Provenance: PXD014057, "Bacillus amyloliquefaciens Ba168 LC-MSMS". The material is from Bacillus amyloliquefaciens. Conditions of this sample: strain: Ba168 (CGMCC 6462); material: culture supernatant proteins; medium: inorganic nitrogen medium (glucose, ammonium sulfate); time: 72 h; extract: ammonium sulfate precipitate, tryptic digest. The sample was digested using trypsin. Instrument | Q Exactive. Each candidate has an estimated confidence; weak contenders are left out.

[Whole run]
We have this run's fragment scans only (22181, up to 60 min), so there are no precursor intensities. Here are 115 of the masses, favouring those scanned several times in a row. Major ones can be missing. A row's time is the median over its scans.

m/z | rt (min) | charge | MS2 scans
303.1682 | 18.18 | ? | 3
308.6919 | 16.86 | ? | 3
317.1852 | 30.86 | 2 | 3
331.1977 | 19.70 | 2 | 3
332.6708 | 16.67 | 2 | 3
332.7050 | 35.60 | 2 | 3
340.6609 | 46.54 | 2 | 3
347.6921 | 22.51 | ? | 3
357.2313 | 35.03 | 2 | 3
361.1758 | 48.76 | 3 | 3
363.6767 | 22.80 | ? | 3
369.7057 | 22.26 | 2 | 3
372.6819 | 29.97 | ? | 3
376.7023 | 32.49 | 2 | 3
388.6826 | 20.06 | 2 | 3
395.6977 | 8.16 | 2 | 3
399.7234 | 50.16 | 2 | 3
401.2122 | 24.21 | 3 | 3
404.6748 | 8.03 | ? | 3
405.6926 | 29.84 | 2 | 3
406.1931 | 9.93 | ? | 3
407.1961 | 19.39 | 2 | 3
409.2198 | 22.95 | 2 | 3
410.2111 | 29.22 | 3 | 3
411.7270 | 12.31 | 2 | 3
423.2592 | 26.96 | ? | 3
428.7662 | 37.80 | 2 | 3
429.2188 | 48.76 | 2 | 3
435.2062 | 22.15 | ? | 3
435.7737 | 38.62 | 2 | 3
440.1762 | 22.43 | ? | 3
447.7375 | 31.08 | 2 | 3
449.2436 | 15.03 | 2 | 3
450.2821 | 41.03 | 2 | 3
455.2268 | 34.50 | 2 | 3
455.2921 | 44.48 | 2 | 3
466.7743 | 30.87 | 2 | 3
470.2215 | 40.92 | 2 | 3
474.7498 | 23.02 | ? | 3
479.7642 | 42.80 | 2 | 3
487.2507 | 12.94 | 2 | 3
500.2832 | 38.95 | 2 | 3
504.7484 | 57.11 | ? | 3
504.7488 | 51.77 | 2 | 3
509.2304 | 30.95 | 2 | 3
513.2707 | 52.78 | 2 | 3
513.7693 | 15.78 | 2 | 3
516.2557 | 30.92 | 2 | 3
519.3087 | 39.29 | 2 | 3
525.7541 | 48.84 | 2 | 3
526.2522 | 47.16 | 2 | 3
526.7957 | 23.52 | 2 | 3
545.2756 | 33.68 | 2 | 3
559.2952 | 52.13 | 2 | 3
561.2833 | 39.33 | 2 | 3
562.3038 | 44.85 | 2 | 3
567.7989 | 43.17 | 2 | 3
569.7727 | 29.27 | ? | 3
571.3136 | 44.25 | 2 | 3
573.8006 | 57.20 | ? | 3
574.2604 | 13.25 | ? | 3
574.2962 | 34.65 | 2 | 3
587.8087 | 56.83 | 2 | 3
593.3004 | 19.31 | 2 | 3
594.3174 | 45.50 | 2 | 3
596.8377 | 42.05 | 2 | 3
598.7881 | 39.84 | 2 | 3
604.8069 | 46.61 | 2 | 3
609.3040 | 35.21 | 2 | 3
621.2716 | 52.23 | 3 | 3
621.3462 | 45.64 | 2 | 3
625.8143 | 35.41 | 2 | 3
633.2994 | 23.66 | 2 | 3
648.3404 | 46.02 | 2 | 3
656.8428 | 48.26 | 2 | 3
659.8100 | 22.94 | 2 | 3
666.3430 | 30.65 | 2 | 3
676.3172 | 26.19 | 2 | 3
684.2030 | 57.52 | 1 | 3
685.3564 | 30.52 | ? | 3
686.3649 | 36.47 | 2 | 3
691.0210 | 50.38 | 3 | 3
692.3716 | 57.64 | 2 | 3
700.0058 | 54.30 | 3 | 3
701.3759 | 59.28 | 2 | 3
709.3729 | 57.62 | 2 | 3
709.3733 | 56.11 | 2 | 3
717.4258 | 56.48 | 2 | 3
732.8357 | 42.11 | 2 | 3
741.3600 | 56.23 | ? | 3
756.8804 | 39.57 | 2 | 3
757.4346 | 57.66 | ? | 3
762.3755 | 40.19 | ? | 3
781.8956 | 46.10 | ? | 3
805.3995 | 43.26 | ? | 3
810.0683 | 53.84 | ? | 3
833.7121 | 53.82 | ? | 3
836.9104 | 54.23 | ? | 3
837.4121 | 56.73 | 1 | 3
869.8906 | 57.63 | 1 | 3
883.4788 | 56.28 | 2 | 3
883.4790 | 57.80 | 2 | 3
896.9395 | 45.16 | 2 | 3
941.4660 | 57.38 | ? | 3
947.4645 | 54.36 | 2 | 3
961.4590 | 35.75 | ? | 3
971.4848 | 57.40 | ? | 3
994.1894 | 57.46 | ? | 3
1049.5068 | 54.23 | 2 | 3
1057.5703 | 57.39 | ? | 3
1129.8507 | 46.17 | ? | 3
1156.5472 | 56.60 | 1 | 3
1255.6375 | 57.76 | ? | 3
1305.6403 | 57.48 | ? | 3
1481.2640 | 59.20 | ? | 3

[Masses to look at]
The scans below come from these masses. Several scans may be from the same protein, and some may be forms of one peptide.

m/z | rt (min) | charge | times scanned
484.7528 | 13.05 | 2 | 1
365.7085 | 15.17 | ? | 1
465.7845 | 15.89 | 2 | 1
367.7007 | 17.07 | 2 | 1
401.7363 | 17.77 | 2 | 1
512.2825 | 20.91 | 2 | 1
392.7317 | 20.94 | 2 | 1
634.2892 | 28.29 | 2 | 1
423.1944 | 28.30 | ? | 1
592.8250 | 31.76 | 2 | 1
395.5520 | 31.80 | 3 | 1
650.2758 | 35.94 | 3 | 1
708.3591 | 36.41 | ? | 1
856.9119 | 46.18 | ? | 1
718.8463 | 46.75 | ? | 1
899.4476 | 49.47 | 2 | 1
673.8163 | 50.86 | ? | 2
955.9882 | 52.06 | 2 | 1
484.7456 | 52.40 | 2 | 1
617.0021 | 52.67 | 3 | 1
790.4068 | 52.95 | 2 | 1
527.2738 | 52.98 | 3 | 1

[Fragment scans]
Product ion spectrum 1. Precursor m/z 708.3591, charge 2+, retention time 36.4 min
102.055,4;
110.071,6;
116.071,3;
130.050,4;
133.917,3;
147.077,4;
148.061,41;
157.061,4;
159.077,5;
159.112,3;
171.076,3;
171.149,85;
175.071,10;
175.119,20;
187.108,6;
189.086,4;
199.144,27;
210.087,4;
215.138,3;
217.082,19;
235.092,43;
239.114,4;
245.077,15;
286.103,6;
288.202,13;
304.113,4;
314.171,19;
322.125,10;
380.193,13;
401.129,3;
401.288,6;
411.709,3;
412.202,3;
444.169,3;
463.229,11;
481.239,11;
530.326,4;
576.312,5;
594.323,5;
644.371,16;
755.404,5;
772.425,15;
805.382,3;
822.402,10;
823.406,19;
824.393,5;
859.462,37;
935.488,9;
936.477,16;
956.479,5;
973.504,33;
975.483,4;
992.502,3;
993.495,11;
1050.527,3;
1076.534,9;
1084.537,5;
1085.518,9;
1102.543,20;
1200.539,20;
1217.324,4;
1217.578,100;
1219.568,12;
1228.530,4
Annotated peaks: 175.119 y1+ +R, 288.202 y2+ +L, 401.288 y3+ +L, 530.326 y4+ +E, 644.371 y5+ +N, 772.425 y6+ +Q, 859.462 y7+ +S, 973.504 y8+ +N, 1102.543 y9+ +E, 1217.578 y10+ +D, 199.144 b2+ +VV, 314.171 b3+ +D, 755.404 y6-NH3+, 956.479 y8-NH3+, 1084.537 y9-H2O+, 1085.518 y9-NH3+, 1200.539 y10-NH3+, 171.149 a2+, 217.082 int(DE-CO), 245.077 int(DE), 102.055 immonium E
Top hit: VVDENSQNELLR
Estimated probability: 99%
Could also be: n/a
Source protein: TerD family protein (PV946_16590, A0A9Q3QK21)

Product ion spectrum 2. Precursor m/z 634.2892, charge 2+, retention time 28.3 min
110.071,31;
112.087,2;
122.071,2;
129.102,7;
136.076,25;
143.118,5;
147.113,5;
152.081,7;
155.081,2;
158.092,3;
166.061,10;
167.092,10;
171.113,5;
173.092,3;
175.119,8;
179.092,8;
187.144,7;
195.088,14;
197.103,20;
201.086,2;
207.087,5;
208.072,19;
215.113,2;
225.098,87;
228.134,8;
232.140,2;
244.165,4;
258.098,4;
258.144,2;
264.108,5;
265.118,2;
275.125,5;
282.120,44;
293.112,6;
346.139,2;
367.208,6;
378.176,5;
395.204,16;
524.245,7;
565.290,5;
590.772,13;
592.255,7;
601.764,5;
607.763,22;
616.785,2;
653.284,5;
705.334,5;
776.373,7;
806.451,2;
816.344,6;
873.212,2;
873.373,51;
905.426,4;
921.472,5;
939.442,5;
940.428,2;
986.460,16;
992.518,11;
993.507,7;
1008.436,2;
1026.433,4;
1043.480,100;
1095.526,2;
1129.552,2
Annotated peaks: 175.119 y1+ +R, 232.140 y2+ +G, 524.245 y4+ +EY, 653.284 y5+ +E, 986.460 y8+ +IGY, 1043.480 y9+ +G, 590.772 y10++ +H, 225.098 b2+ +SH, 282.120 b3+ +G, 395.204 b4+ +I, 873.373 b8+, 158.092 y1-NH3+, 215.113 y2-NH3+, 378.176 y3-NH3+, 207.087 b2-H2O+, 264.108 b3-H2O+, 197.103 a2+, 367.208 a4+, 143.118 int(GI-CO), 167.092 int(HG-CO), 171.113 int(GI), 195.088 int(HG), 228.134 int(GIG), 265.118 int(YE-CO), 293.112 int(YE), 110.071 immonium H, 112.087 immonium R-NH3, 136.076 immonium Y
Top hit: SHGIGYEEYGR
Estimated probability: 99%
Could also be: n/a
Source protein: YuzK (PV946_17780, A0AAP4DKH8)

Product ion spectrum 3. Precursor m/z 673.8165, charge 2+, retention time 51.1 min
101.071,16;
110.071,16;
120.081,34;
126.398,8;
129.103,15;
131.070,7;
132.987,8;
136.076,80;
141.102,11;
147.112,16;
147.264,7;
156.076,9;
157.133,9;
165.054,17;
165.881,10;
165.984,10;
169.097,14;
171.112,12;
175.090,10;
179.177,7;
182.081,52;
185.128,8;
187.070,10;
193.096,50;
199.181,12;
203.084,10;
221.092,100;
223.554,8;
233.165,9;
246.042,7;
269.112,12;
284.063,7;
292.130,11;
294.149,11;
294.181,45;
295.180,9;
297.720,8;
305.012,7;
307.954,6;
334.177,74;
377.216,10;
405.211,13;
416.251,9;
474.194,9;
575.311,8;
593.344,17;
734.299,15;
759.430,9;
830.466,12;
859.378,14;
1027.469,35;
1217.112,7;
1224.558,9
Annotated peaks: 147.112 y1+ +K, 294.181 y2+ +F, 859.378 y7+, 1027.469 y9+ +PA, 221.092 b2+ +YG, 129.103 y1-H2O+, 203.084 b2-H2O+, 193.096 a2+, 141.102 int(PA-CO), 169.097 int(PA), 187.070 int(AD), 120.081 immonium F, 136.076 immonium Y
Top hit: YGVPATADYDFK
Estimated probability: 90%
Could also be: n/a
Source protein: Type 1 glutamine amidotransferase (PV946_18575, A0AAP3YIB3)

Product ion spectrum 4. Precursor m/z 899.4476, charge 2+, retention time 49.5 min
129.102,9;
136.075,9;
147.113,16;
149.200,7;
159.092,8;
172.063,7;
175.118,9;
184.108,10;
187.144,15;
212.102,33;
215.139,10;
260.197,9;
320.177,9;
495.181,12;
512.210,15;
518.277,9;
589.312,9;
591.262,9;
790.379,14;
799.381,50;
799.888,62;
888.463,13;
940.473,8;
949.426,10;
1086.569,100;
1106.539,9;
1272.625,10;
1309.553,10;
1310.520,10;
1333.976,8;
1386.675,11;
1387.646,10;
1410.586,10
Annotated peaks: 147.113 y1+ +K, 260.197 y2+ +I, 518.277 y4+ +EE, 589.312 y5+ +A, 888.463 y8+ +GEL, 1086.569 y10+ +PT, 1272.625 y12+ +GE, 1386.675 y14+ +GG, 799.381 y16++ +PN, 129.102 y1-H2O+, 790.379 y16-H2O++, 949.426 b11-H2O+, 184.108 int(PN-CO), 212.102 int(PN), 512.210 int(PNGGGE), 799.888 y16++ iso1
Top hit: LSPNGGGEPTGELAEEIK
Estimated probability: 99%
Could also be: n/a
Source protein: Superoxide dismutase (sod, A0A4Y5MYQ2)

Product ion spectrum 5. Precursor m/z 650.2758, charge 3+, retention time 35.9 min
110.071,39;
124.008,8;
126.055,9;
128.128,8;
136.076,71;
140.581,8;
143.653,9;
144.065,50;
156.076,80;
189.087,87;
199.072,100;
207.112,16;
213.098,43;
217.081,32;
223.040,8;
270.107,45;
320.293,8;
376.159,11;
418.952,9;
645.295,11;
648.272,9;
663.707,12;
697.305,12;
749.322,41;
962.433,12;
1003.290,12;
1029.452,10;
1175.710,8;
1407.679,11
Annotated peaks: none
Top hit: none found

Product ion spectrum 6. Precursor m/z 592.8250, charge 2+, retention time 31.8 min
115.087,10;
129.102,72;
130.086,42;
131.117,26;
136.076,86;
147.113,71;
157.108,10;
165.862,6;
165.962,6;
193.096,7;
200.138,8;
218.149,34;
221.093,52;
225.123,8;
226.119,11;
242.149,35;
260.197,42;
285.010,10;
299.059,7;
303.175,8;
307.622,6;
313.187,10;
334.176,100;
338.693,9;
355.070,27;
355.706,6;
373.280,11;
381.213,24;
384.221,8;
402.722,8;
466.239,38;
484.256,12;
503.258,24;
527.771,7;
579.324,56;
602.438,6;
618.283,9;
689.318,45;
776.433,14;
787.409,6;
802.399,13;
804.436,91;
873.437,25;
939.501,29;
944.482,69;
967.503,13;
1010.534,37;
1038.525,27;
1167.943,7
Annotated peaks: 147.113 y1+ +K, 218.149 y2+ +A, 381.213 y3+ +Y, 466.239 b4+, 579.324 b5+ +L, 338.693 b6++ +P, 804.436 b7+ +Q, 402.722 b7++, 967.503 b8+ +Y, 484.256 b8++, 1038.525 b9+ +A, 129.102 y1-H2O+, 130.086 y1-NH3+, 200.138 y2-H2O+, 1010.534 y9-H2O+, 787.409 b7-NH3+, 939.501 a8+, 226.119 int(PQ), 136.076 immonium Y
Top hit: RPPDLPQYAK
Estimated probability: 99%
Could also be: n/a
Source protein: Type 1 glutamine amidotransferase (PV946_18575, A0AAP3YIB3)

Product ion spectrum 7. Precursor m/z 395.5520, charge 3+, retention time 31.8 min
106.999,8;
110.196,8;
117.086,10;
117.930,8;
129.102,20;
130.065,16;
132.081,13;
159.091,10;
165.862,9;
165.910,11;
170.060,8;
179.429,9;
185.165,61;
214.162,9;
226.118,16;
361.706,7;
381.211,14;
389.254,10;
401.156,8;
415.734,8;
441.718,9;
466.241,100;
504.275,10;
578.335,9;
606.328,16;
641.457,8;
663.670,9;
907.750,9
Annotated peaks: 381.211 y3+ +YAK, 606.328 y5+ +PQ, 466.241 b4+, 129.102 y1-H2O+
Top hit: RPPDLPQYAK
Estimated probability: 90%
Could also be: n/a
Source protein: Type 1 glutamine amidotransferase (PV946_18575, A0AAP3YIB3)

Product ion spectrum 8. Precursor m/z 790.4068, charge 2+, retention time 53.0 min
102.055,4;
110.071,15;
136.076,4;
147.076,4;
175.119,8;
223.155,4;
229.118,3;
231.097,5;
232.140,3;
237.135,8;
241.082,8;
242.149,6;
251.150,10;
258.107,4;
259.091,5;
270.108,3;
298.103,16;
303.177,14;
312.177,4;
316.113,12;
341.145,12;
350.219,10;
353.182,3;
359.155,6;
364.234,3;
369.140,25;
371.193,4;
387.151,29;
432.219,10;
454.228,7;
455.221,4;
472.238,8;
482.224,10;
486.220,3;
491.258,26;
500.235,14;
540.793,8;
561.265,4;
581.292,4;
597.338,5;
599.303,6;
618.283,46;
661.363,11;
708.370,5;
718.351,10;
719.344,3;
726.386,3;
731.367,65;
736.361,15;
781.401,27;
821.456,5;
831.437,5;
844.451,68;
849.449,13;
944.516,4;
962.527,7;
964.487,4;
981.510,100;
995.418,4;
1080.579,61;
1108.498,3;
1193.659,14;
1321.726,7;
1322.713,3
Annotated peaks: 175.119 y1+ +R, 232.140 y2+ +G, 303.177 y3+ +A, 432.219 y4+ +E, 561.265 y5+ +E, 618.283 y6+ +G, 731.367 y7+ +I, 844.451 y8+ +L, 981.510 y9+ +H, 491.258 y9++, 1080.579 y10+ +V, 540.793 y10++, 1193.659 y11+ +I, 597.338 y11++, 1321.726 y13+ +GA, 661.363 y13++, 259.091 b2+ +EE, 316.113 b3+ +G, 387.151 b4+ +A, 500.235 b5+ +I, 599.303 b6+ +V, 736.361 b7+ +H, 849.449 b8+ +L, 962.527 b9+ +I, 964.487 y9-NH3+, 241.082 b2-H2O+, 298.103 b3-H2O+, 369.140 b4-H2O+, 482.224 b5-H2O+, 581.292 b6-H2O+, 718.351 b7-H2O+, 831.437 b8-H2O+, 944.516 b9-H2O+, 102.055 a1+, 231.097 a2+, 359.155 a4+, 472.238 a5+, 708.370 a7+, 821.456 a8+, 781.401 p-H2O++, 223.155 int(HL-CO), 237.135 int(VH), 242.149 int(GAI), 251.150 int(HL), 258.107 int(EGA), 350.219 int(IVH), 364.234 int(HLI), 371.193 int(EGAI), 110.071 immonium H
Top hit: EEGAIVHLIGEEAGR
Estimated probability: 99%
Could also be: n/a
Source protein: Type 1 glutamine amidotransferase (PV946_18575, A0AAP3YIB3)

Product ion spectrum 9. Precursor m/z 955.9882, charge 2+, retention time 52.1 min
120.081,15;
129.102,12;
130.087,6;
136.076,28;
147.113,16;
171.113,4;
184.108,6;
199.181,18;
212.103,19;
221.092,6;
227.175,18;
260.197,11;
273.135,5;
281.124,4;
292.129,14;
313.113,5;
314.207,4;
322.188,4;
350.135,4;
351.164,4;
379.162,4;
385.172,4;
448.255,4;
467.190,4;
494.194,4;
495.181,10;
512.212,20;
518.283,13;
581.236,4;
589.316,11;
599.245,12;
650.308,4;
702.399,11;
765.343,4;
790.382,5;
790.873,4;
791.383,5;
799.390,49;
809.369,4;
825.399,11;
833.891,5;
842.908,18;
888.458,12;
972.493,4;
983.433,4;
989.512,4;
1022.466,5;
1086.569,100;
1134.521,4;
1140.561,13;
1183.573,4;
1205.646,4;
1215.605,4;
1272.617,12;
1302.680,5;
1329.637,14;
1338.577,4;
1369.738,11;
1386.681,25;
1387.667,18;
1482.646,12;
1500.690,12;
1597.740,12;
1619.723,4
Against scan 4, this peptide measures about 113.08 Da heavier. The peaks in common include scan 4's y2+, y4+, y5+, y8+, y10+, y12+, y14+ and y16++.
Annotated peaks: 147.113 y1+ +K, 260.197 y2+ +I, 518.283 y4+ +EE, 589.316 y5+ +A, 702.399 y6+ +L, 888.458 y8+ +GE, 989.512 y9+ +T, 1086.569 y10+ +P, 1215.605 y11+ +E, 1272.617 y12+ +G, 1329.637 y13+ +G, 1386.681 y14+ +G, 1500.690 y15+ +N, 1597.740 y16+ +P, 799.390 y16++, 842.908 y17++ +S, 227.175 b2+ +LL, 314.207 b3+ +S, 825.399 b9+, 129.102 y1-H2O+, 130.087 y1-NH3+, 972.493 y9-NH3+, 790.382 y16-H2O++, 790.873 y16-NH3++, 833.891 y17-H2O++, 199.181 a2+, 184.108 int(PN-CO), 212.103 int(PN), 385.172 int(GEPT), 512.212 int(PNGGGE)
Top hit: LLSPNGGGEPTGELAEEIK
Estimated probability: 99%
Could also be: n/a
Source protein: Superoxide dismutase (sod, A0A4Y5MYQ2)

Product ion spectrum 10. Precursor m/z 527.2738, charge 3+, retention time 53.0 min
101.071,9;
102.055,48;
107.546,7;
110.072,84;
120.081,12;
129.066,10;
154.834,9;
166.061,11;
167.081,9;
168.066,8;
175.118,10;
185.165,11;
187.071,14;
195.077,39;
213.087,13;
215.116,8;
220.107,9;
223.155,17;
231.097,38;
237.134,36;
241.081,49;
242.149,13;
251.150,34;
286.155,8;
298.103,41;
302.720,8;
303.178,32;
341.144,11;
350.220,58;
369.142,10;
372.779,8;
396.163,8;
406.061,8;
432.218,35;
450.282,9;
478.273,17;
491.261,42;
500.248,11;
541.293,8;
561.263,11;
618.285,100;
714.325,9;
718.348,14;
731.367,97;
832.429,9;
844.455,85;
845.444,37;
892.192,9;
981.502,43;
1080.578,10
Same neutral mass as scan 8, in a different charge state and at about the same time. Recurring here: scan 8's y4+, y5+, y6+, y7+, y8+, y9+, y9++ and y10+.
Annotated peaks: 175.118 y1+ +R, 303.178 y3+ +AG, 432.218 y4+ +E, 561.263 y5+ +E, 618.285 y6+ +G, 731.367 y7+ +I, 844.455 y8+ +L, 981.502 y9+ +H, 491.261 y9++, 1080.578 y10+ +V, 215.116 y2-NH3+, 286.155 y3-NH3+, 241.081 b2-H2O+, 298.103 b3-H2O+, 369.142 b4-H2O+, 718.348 b7-H2O+, 102.055 a1+, 231.097 a2+, 101.071 int(GA-CO), 129.066 int(GA), 187.071 int(EG), 223.155 int(HL-CO), 237.134 int(VH), 242.149 int(GAI), 251.150 int(HL), 350.220 int(IVH), 110.072 immonium H
Top hit: EEGAIVHLIGEEAGR
Estimated probability: 99%
Could also be: n/a
Source protein: Type 1 glutamine amidotransferase (PV946_18575, A0AAP3YIB3)

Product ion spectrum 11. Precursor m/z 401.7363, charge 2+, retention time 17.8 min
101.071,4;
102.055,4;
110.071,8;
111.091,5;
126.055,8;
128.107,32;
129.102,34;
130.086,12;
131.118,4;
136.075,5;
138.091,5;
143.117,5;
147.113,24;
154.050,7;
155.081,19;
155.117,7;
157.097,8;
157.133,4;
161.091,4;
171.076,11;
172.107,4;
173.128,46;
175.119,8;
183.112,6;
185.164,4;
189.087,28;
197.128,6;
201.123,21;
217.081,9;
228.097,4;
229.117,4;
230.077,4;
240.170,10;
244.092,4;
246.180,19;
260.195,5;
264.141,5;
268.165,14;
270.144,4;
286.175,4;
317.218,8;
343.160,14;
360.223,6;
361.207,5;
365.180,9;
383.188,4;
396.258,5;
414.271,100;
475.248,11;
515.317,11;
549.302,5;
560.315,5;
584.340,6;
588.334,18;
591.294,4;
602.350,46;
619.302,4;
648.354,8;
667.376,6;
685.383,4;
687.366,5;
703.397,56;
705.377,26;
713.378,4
Annotated peaks: 147.113 y1+ +K, 260.195 y2+ +I, 317.218 y3+ +G, 414.271 y4+ +P, 515.317 y5+ +T, 602.350 y6+ +S, 703.397 y7+ +T, 201.123 b2+ +VT, 129.102 y1-H2O+, 130.086 y1-NH3+, 396.258 y4-H2O+, 584.340 y6-H2O+, 685.383 y7-H2O+, 183.112 b2-H2O+, 270.144 b3-H2O+, 173.128 a2+, 155.081 int(PG), 161.091 int(TS-CO), 171.076 int(TS-H2O), 189.087 int(TS), 268.165 int(PGI), 343.160 int(STPG)
Top hit: VTSTPGIK
Estimated probability: 99%
Could also be: n/a
Source protein: Type 1 glutamine amidotransferase (PV946_18575, A0AAP3YIB3)

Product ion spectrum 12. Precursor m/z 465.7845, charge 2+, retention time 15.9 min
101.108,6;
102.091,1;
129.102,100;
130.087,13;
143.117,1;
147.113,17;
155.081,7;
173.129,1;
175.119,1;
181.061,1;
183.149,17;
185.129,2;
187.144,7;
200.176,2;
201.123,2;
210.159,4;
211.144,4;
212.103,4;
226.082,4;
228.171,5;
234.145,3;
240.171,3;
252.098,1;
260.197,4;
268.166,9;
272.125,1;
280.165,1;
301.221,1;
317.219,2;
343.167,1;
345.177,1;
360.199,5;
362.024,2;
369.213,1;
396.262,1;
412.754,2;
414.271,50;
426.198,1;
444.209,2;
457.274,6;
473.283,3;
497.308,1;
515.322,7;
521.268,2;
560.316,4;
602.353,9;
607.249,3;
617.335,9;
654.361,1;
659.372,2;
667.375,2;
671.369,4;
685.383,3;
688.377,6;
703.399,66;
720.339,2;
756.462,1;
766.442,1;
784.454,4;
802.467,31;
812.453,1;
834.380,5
Compared with scan 11, the neutral mass is about 128.10 Da heavier. The peaks in common include that scan's y1+, y2+, y3+, y4+, y5+, y6+ and y7+.
Annotated peaks: 147.113 y1+ +K, 260.197 y2+ +I, 317.219 y3+ +G, 414.271 y4+ +P, 515.322 y5+ +T, 602.353 y6+ +S, 703.399 y7+ +T, 802.467 y8+ +V, 228.171 b2+ +KV, 671.369 b7+, 784.454 b8+ +I, 129.102 y1-H2O+, 130.087 y1-NH3+, 396.262 y4-H2O+, 497.308 y5-H2O+, 685.383 y7-H2O+, 210.159 b2-H2O+, 211.144 b2-NH3+, 766.442 b8-H2O+, 101.108 a1+, 200.176 a2+, 301.221 a3+, 756.462 a8+, 457.274 p-NH3++, 155.081 int(PG), 173.129 int(VT-CO), 201.123 int(VT), 268.166 int(PGI), 369.213 int(TPGI)
Top hit: KVTSTPGIK
Estimated probability: 99%
Could also be: n/a
Source protein: Type 1 glutamine amidotransferase (PV946_18575, A0AAP3YIB3)
Probable co-eluting peptide: ENAGSINAR, charge 2, m/z 466.23; its peaks: 175.119 y1+, 360.199 y3+, 473.283 y4+, 560.316 y5+, 617.335 y6+, 688.377 y7+

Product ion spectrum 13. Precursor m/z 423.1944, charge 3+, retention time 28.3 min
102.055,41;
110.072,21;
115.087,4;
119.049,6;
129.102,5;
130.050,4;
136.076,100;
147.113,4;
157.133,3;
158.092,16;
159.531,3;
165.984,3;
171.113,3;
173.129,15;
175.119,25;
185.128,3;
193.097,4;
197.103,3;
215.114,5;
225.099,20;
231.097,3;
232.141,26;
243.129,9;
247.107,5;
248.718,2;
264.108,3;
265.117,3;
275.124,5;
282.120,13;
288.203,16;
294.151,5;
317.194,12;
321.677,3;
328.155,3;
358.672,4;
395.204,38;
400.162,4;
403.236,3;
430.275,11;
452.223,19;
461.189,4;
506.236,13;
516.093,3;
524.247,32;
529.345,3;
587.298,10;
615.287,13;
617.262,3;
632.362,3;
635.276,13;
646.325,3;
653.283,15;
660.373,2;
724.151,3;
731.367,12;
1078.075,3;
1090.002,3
The same neutral mass as scan 2, in a different charge state and at about the same time. The peaks in common include that scan's b2+, b3+, b4+, y1+, y2+, y4+ and y5+.
Annotated peaks: 175.119 y1+ +R, 232.141 y2+ +G, 524.247 y4+ +EY, 653.283 y5+ +E, 225.099 b2+ +SH, 282.120 b3+ +G, 395.204 b4+ +I, 452.223 b5+ +G, 615.287 b6+ +Y, 158.092 y1-NH3+, 215.114 y2-NH3+, 506.236 y4-H2O+, 635.276 y5-H2O+, 264.108 b3-H2O+, 197.103 a2+, 171.113 int(GI), 102.055 immonium E, 110.072 immonium H, 136.076 immonium Y
Top hit: SHGIGYEEYGR
Estimated probability: 99%
Could also be: n/a
Source protein: YuzK (PV946_17780, A0AAP4DKH8)

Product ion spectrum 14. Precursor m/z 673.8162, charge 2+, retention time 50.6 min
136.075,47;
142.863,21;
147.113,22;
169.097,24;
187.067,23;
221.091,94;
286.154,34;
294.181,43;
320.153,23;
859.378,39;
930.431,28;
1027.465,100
Same precursor as scan 3. Recurring here: scan 3's b2+, y1+, y2+, y7+ and y9+.
Annotated peaks: 147.113 y1+ +K, 294.181 y2+ +F, 859.378 y7+, 930.431 y8+ +A, 1027.465 y9+ +P, 221.091 b2+ +YG, 169.097 int(PA), 136.075 immonium Y
Top hit: YGVPATADYDFK
Estimated probability: 99%
Could also be: n/a
Source protein: Type 1 glutamine amidotransferase (PV946_18575, A0AAP3YIB3)

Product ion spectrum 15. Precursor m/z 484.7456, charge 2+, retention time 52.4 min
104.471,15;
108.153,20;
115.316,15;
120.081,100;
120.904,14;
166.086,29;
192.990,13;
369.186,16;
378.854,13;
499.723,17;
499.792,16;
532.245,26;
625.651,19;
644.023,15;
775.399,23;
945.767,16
Annotated peaks: 166.086 y1+ +F, 369.186 b3+ +RPD, 532.245 b4+ +Y, 120.081 immonium F
Top hit: RPDYISAF
Estimated probability: 55%
Could also be: another sequence or form - 45%
Source protein: Superoxide dismutase (sod, A0A4Y5MYQ2), if the peptide is right

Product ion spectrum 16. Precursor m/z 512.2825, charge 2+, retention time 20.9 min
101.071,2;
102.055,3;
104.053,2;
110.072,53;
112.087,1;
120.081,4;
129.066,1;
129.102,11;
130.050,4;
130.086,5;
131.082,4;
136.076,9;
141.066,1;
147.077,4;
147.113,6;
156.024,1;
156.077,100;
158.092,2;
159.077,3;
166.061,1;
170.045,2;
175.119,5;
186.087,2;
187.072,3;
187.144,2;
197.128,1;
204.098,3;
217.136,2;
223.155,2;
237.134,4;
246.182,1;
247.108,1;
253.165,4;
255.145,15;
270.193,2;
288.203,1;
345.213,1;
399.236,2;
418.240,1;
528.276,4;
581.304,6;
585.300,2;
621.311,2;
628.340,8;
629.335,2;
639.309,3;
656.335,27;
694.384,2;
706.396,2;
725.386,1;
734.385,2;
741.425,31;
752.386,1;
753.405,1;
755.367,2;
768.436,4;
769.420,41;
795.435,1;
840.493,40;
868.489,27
Annotated peaks: 156.077 y1+ +H, 255.145 y2+ +V, 270.193 b2+ +LR, 399.236 b3+ +E, 528.276 b4+ +E, 585.300 b5+ +G, 656.335 b6+ +A, 769.420 b7+ +I, 868.489 b8+ +V, 237.134 y2-H2O+, 253.165 b2-NH3+, 639.309 b6-NH3+, 628.340 a6+, 741.425 a7+, 840.493 a8+, 101.071 int(GA-CO), 129.066 int(GA), 159.077 int(EG-CO), 187.072 int(EG), 102.055 immonium E, 110.072 immonium H, 112.087 immonium R-NH3
Top hit: LREEGAIVH
Estimated probability: 99%
Could also be: n/a
Source protein: Type 1 glutamine amidotransferase (PV946_18575, A0AAP3YIB3)

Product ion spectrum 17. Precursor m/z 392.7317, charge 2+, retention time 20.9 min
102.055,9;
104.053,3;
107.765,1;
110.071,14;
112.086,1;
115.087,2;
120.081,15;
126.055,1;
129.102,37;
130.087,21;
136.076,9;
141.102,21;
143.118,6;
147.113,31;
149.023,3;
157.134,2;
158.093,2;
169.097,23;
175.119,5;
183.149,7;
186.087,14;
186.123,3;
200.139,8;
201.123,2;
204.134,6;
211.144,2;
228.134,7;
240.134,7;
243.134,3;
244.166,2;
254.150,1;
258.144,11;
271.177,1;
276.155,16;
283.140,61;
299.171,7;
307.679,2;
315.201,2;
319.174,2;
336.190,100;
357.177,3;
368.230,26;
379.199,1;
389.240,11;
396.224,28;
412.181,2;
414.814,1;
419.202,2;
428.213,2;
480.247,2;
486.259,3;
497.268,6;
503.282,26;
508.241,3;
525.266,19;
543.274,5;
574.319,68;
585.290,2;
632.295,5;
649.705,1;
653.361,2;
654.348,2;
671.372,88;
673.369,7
Annotated peaks: 147.113 y1+ +K, 276.155 y2+ +E, 389.240 y3+ +I, 503.282 y4+ +N, 574.319 y5+ +A, 671.372 y6+ +P, 336.190 y6++, 211.144 b2+ +IP, 396.224 b4+ +AN, 129.102 y1-H2O+, 130.087 y1-NH3+, 258.144 y2-H2O+, 486.259 y4-NH3+, 653.361 y6-H2O+, 654.348 y6-NH3+, 379.199 b4-NH3+, 183.149 a2+, 368.230 a4+, 141.102 int(PA-CO), 158.093 int(AN-CO), 169.097 int(PA), 186.087 int(AN), 200.139 int(NI-CO), 228.134 int(NI), 243.134 int(IE), 283.140 int(PAN), 299.171 int(ANI), 357.177 int(NIE), 428.213 int(ANIE), 525.266 int(PANIE), 102.055 immonium E
Top hit: IPANIEK
Estimated probability: 99%
Could also be: n/a
Source protein: TerD family protein (PV946_16590, A0A9Q3QK21)

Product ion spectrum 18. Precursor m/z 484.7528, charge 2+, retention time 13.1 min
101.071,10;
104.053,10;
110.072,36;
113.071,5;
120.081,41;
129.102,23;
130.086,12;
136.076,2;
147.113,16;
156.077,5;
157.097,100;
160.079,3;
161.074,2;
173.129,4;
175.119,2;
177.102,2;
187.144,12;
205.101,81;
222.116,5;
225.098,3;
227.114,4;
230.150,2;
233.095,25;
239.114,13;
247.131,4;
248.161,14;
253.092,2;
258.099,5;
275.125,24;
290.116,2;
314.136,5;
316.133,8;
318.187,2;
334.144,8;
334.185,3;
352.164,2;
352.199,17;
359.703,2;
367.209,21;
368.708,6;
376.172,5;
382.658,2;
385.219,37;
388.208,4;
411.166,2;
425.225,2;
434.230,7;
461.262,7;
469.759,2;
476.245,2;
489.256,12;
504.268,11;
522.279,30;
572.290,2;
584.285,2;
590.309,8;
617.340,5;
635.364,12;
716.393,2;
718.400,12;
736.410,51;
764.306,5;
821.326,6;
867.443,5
Annotated peaks: 147.113 y1+ +K, 248.161 y2+ +T, 385.219 y3+ +H, 522.279 y4+ +H, 635.364 y5+ +I, 318.187 y5++, 736.410 y6+ +T, 368.708 y6++, 867.443 y7+ +M, 434.230 y7++, 233.095 b2+ +TM, 334.144 b3+ +T, 584.285 b5+ +IH, 129.102 y1-H2O+, 130.086 y1-NH3+, 230.150 y2-H2O+, 367.209 y3-H2O+, 504.268 y4-H2O+, 718.400 y6-H2O+, 359.703 y6-H2O++, 425.225 y7-H2O++, 316.133 b3-H2O+, 205.101 a2+, 476.245 p-NH3++, 239.114 int(HT), 247.131 int(HH-CO), 275.125 int(HH), 334.185 int(TIH-H2O), 352.199 int(TIH), 376.172 int(HHT), 388.208 int(IHH), 489.256 int(TIHH), 104.053 immonium M, 110.072 immonium H
Top hit: TMTIHHTK
Estimated probability: 99%
Could also be: n/a
Source protein: Superoxide dismutase (sod, A0A4Y5MYQ2)

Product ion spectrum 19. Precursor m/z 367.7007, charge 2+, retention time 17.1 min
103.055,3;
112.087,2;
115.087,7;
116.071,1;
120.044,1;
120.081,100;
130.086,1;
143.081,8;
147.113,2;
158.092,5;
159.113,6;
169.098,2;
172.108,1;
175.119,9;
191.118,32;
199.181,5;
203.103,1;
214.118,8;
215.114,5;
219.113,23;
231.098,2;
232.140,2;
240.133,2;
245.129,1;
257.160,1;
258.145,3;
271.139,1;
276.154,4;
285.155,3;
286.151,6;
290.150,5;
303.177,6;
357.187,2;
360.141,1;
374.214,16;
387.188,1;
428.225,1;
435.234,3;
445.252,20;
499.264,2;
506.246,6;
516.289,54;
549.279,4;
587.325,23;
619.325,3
Annotated peaks: 175.119 y1+ +R, 232.140 y2+ +G, 303.177 y3+ +A, 374.214 y4+ +A, 445.252 y5+ +A, 516.289 y6+ +A, 587.325 y7+ +A, 219.113 b2+ +FA, 290.150 b3+ +A, 158.092 y1-NH3+, 215.114 y2-NH3+, 286.151 y3-NH3+, 357.187 y4-NH3+, 428.225 y5-NH3+, 499.264 y6-NH3+, 191.118 a2+, 115.087 int(AA-CO), 143.081 int(AA), 214.118 int(AAA), 271.139 int(AAAG), 285.155 int(AAAA), 112.087 immonium R-NH3, 120.081 immonium F
Top hit: FAAAAAGR
Estimated probability: 99%
Could also be: n/a
Source protein: Superoxide dismutase (sod, A0A4Y5MYQ2)

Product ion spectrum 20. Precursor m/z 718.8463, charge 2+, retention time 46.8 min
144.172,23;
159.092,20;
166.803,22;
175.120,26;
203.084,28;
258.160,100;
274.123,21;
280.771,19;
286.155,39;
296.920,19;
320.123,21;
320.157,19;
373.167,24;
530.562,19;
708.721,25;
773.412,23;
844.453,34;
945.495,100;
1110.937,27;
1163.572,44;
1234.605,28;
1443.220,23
Annotated peaks: 175.120 y1+ +R, 773.412 y6+, 844.453 y7+ +A, 945.495 y8+ +T, 1163.572 y10+ +SM, 1234.605 y11+ +A, 203.084 b2+ +MA, 274.123 b3+ +A
Top hit: MAASMTAEQLEVR
Estimated probability: 99%
Could also be: n/a
Source protein: NAD kinase (nadK, A0AAP4DH91)

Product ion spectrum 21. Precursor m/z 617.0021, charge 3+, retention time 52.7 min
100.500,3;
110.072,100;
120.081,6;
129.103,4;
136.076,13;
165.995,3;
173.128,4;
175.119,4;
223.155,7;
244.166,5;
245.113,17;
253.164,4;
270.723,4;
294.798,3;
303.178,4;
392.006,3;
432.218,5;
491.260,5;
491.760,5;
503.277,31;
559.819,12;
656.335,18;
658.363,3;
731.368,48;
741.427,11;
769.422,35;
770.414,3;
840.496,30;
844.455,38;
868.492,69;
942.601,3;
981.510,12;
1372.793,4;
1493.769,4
Relative to scan 10, this peptide measures about 269.18 Da heavier. Recurring here: scan 10's y1+, y3+, y4+, y7+, y8+, y9+ and y9++.
Annotated peaks: 175.119 y1+ +R, 303.178 y3+ +AG, 432.218 y4+ +E, 731.368 y7+ +IGE, 844.455 y8+ +L, 981.510 y9+ +H, 491.260 y9++, 656.335 b6+, 769.422 b7+ +I, 868.492 b8+ +V, 503.277 b9++ +H, 559.819 b10++ +L, 253.164 b2-NH3+, 741.427 a7+, 840.496 a8+, 110.072 immonium H, 491.760 y9++ iso1
Top hit: LREEGAIVHLIGEEAGR
Estimated probability: 99%
Could also be: n/a
Source protein: Type 1 glutamine amidotransferase (PV946_18575, A0AAP3YIB3)

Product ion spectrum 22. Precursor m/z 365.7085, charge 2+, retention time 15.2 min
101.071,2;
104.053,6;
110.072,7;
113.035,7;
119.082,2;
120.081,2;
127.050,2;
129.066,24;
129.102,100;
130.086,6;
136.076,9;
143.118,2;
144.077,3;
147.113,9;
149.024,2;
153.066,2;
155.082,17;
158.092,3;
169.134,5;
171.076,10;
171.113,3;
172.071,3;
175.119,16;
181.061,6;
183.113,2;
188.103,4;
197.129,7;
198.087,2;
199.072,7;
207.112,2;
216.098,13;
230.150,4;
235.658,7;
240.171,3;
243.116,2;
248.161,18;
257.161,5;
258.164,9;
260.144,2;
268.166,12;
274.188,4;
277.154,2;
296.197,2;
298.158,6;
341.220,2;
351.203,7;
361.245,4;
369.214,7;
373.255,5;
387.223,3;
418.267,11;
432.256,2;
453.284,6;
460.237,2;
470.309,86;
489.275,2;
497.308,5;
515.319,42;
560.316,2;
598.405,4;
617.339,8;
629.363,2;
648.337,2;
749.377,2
Annotated peaks: 147.113 y1+ +K, 248.161 y2+ +T, 361.245 y3+ +L, 418.267 y4+ +G, 515.319 y5+ +P, 258.164 y5++, 629.363 y6+ +N, 216.098 b2+ +TN, 129.102 y1-H2O+, 130.086 y1-NH3+, 230.150 y2-H2O+, 497.308 y5-H2O+, 198.087 b2-H2O+, 199.072 b2-NH3+, 188.103 a2+, 268.166 int(PGL), 369.214 int(PGLT)
Top hit: TNPGLTK
Estimated probability: 99%
Could also be: n/a
Source protein: TerD family protein (PV946_16590, A0A9Q3QK21)

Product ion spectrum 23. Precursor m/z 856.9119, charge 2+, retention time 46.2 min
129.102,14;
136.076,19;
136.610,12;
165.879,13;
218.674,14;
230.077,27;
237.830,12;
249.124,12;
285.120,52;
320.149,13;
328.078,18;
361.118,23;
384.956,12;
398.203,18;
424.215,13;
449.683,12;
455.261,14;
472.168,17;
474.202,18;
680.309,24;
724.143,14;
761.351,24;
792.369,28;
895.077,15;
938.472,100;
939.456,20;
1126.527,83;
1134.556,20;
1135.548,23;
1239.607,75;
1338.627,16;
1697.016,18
Annotated peaks: 424.215 y3+ +YNK, 938.472 y9+, 1126.527 y11+ +ST, 1239.607 y12+ +I, 230.077 b3+ +GDG, 361.118 b4+ +M, 474.202 b5+ +I, 129.102 y1-H2O+, 136.076 immonium Y
Top hit: GDGMIISTPTGSTAYNK
Estimated probability: 90%
Could also be: n/a
Source protein: NAD kinase (nadK, A0AAP4DH91)

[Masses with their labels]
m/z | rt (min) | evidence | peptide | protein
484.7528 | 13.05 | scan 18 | TMTIHHTK | sod
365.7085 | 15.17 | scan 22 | TNPGLTK | TerD family protein (A0A9Q3QK21)
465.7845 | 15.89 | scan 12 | KVTSTPGIK | Type 1 glutamine amidotransferase (A0AAP3YIB3)
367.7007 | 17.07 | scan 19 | FAAAAAGR | sod
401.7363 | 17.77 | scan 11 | VTSTPGIK | Type 1 glutamine amidotransferase (A0AAP3YIB3)
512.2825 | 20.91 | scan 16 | LREEGAIVH | Type 1 glutamine amidotransferase (A0AAP3YIB3)
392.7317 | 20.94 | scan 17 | IPANIEK | TerD family protein (A0A9Q3QK21)
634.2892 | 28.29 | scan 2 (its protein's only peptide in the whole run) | SHGIGYEEYGR | YuzK (A0AAP4DKH8) (rests on one peptide)
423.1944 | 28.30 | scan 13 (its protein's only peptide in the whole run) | SHGIGYEEYGR | YuzK (A0AAP4DKH8) (rests on one peptide)
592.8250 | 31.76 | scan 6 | RPPDLPQYAK | Type 1 glutamine amidotransferase (A0AAP3YIB3)
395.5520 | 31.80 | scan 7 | RPPDLPQYAK | Type 1 glutamine amidotransferase (A0AAP3YIB3)
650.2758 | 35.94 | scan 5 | unassigned | -
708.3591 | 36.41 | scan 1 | VVDENSQNELLR | TerD family protein (A0A9Q3QK21)
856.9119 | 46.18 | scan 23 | GDGMIISTPTGSTAYNK | nadK
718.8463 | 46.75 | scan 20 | MAASMTAEQLEVR | nadK
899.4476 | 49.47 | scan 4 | LSPNGGGEPTGELAEEIK | sod
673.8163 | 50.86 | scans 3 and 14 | YGVPATADYDFK | Type 1 glutamine amidotransferase (A0AAP3YIB3)
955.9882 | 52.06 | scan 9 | LLSPNGGGEPTGELAEEIK | sod
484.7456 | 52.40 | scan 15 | RPDYISAF (uncertain) | sod, if the peptide is right
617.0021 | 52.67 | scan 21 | LREEGAIVHLIGEEAGR | Type 1 glutamine amidotransferase (A0AAP3YIB3)
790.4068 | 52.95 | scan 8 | EEGAIVHLIGEEAGR | Type 1 glutamine amidotransferase (A0AAP3YIB3)
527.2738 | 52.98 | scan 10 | EEGAIVHLIGEEAGR | Type 1 glutamine amidotransferase (A0AAP3YIB3)

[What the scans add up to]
- Scans 1, 17 and 22: 3 peptides of TerD family protein (PV946_16590, A0A9Q3QK21). These scans cover residues 16-22, 99-105 and 132-143 of its 192 residues.
- Scans 3, 6, 7, 8, 10, 11, 12, 14, 16 and 21: 7 peptides of Type 1 glutamine amidotransferase (PV946_18575, A0AAP3YIB3). These scans cover residues 28-44, 50-61, 122-130 and 156-165 of its 174 residues.
- Scans 4, 9, 18 and 19: 4 peptides of Superoxide dismutase (sod, A0A4Y5MYQ2). These scans cover residues 23-30, 87-105 and 118-125 of its 201 residues. Scan 15 may belong here too.
- Scans 20 and 23: 2 peptides of NAD kinase (nadK, A0AAP4DH91). These scans cover residues 93-105 and 152-168 of its 268 residues.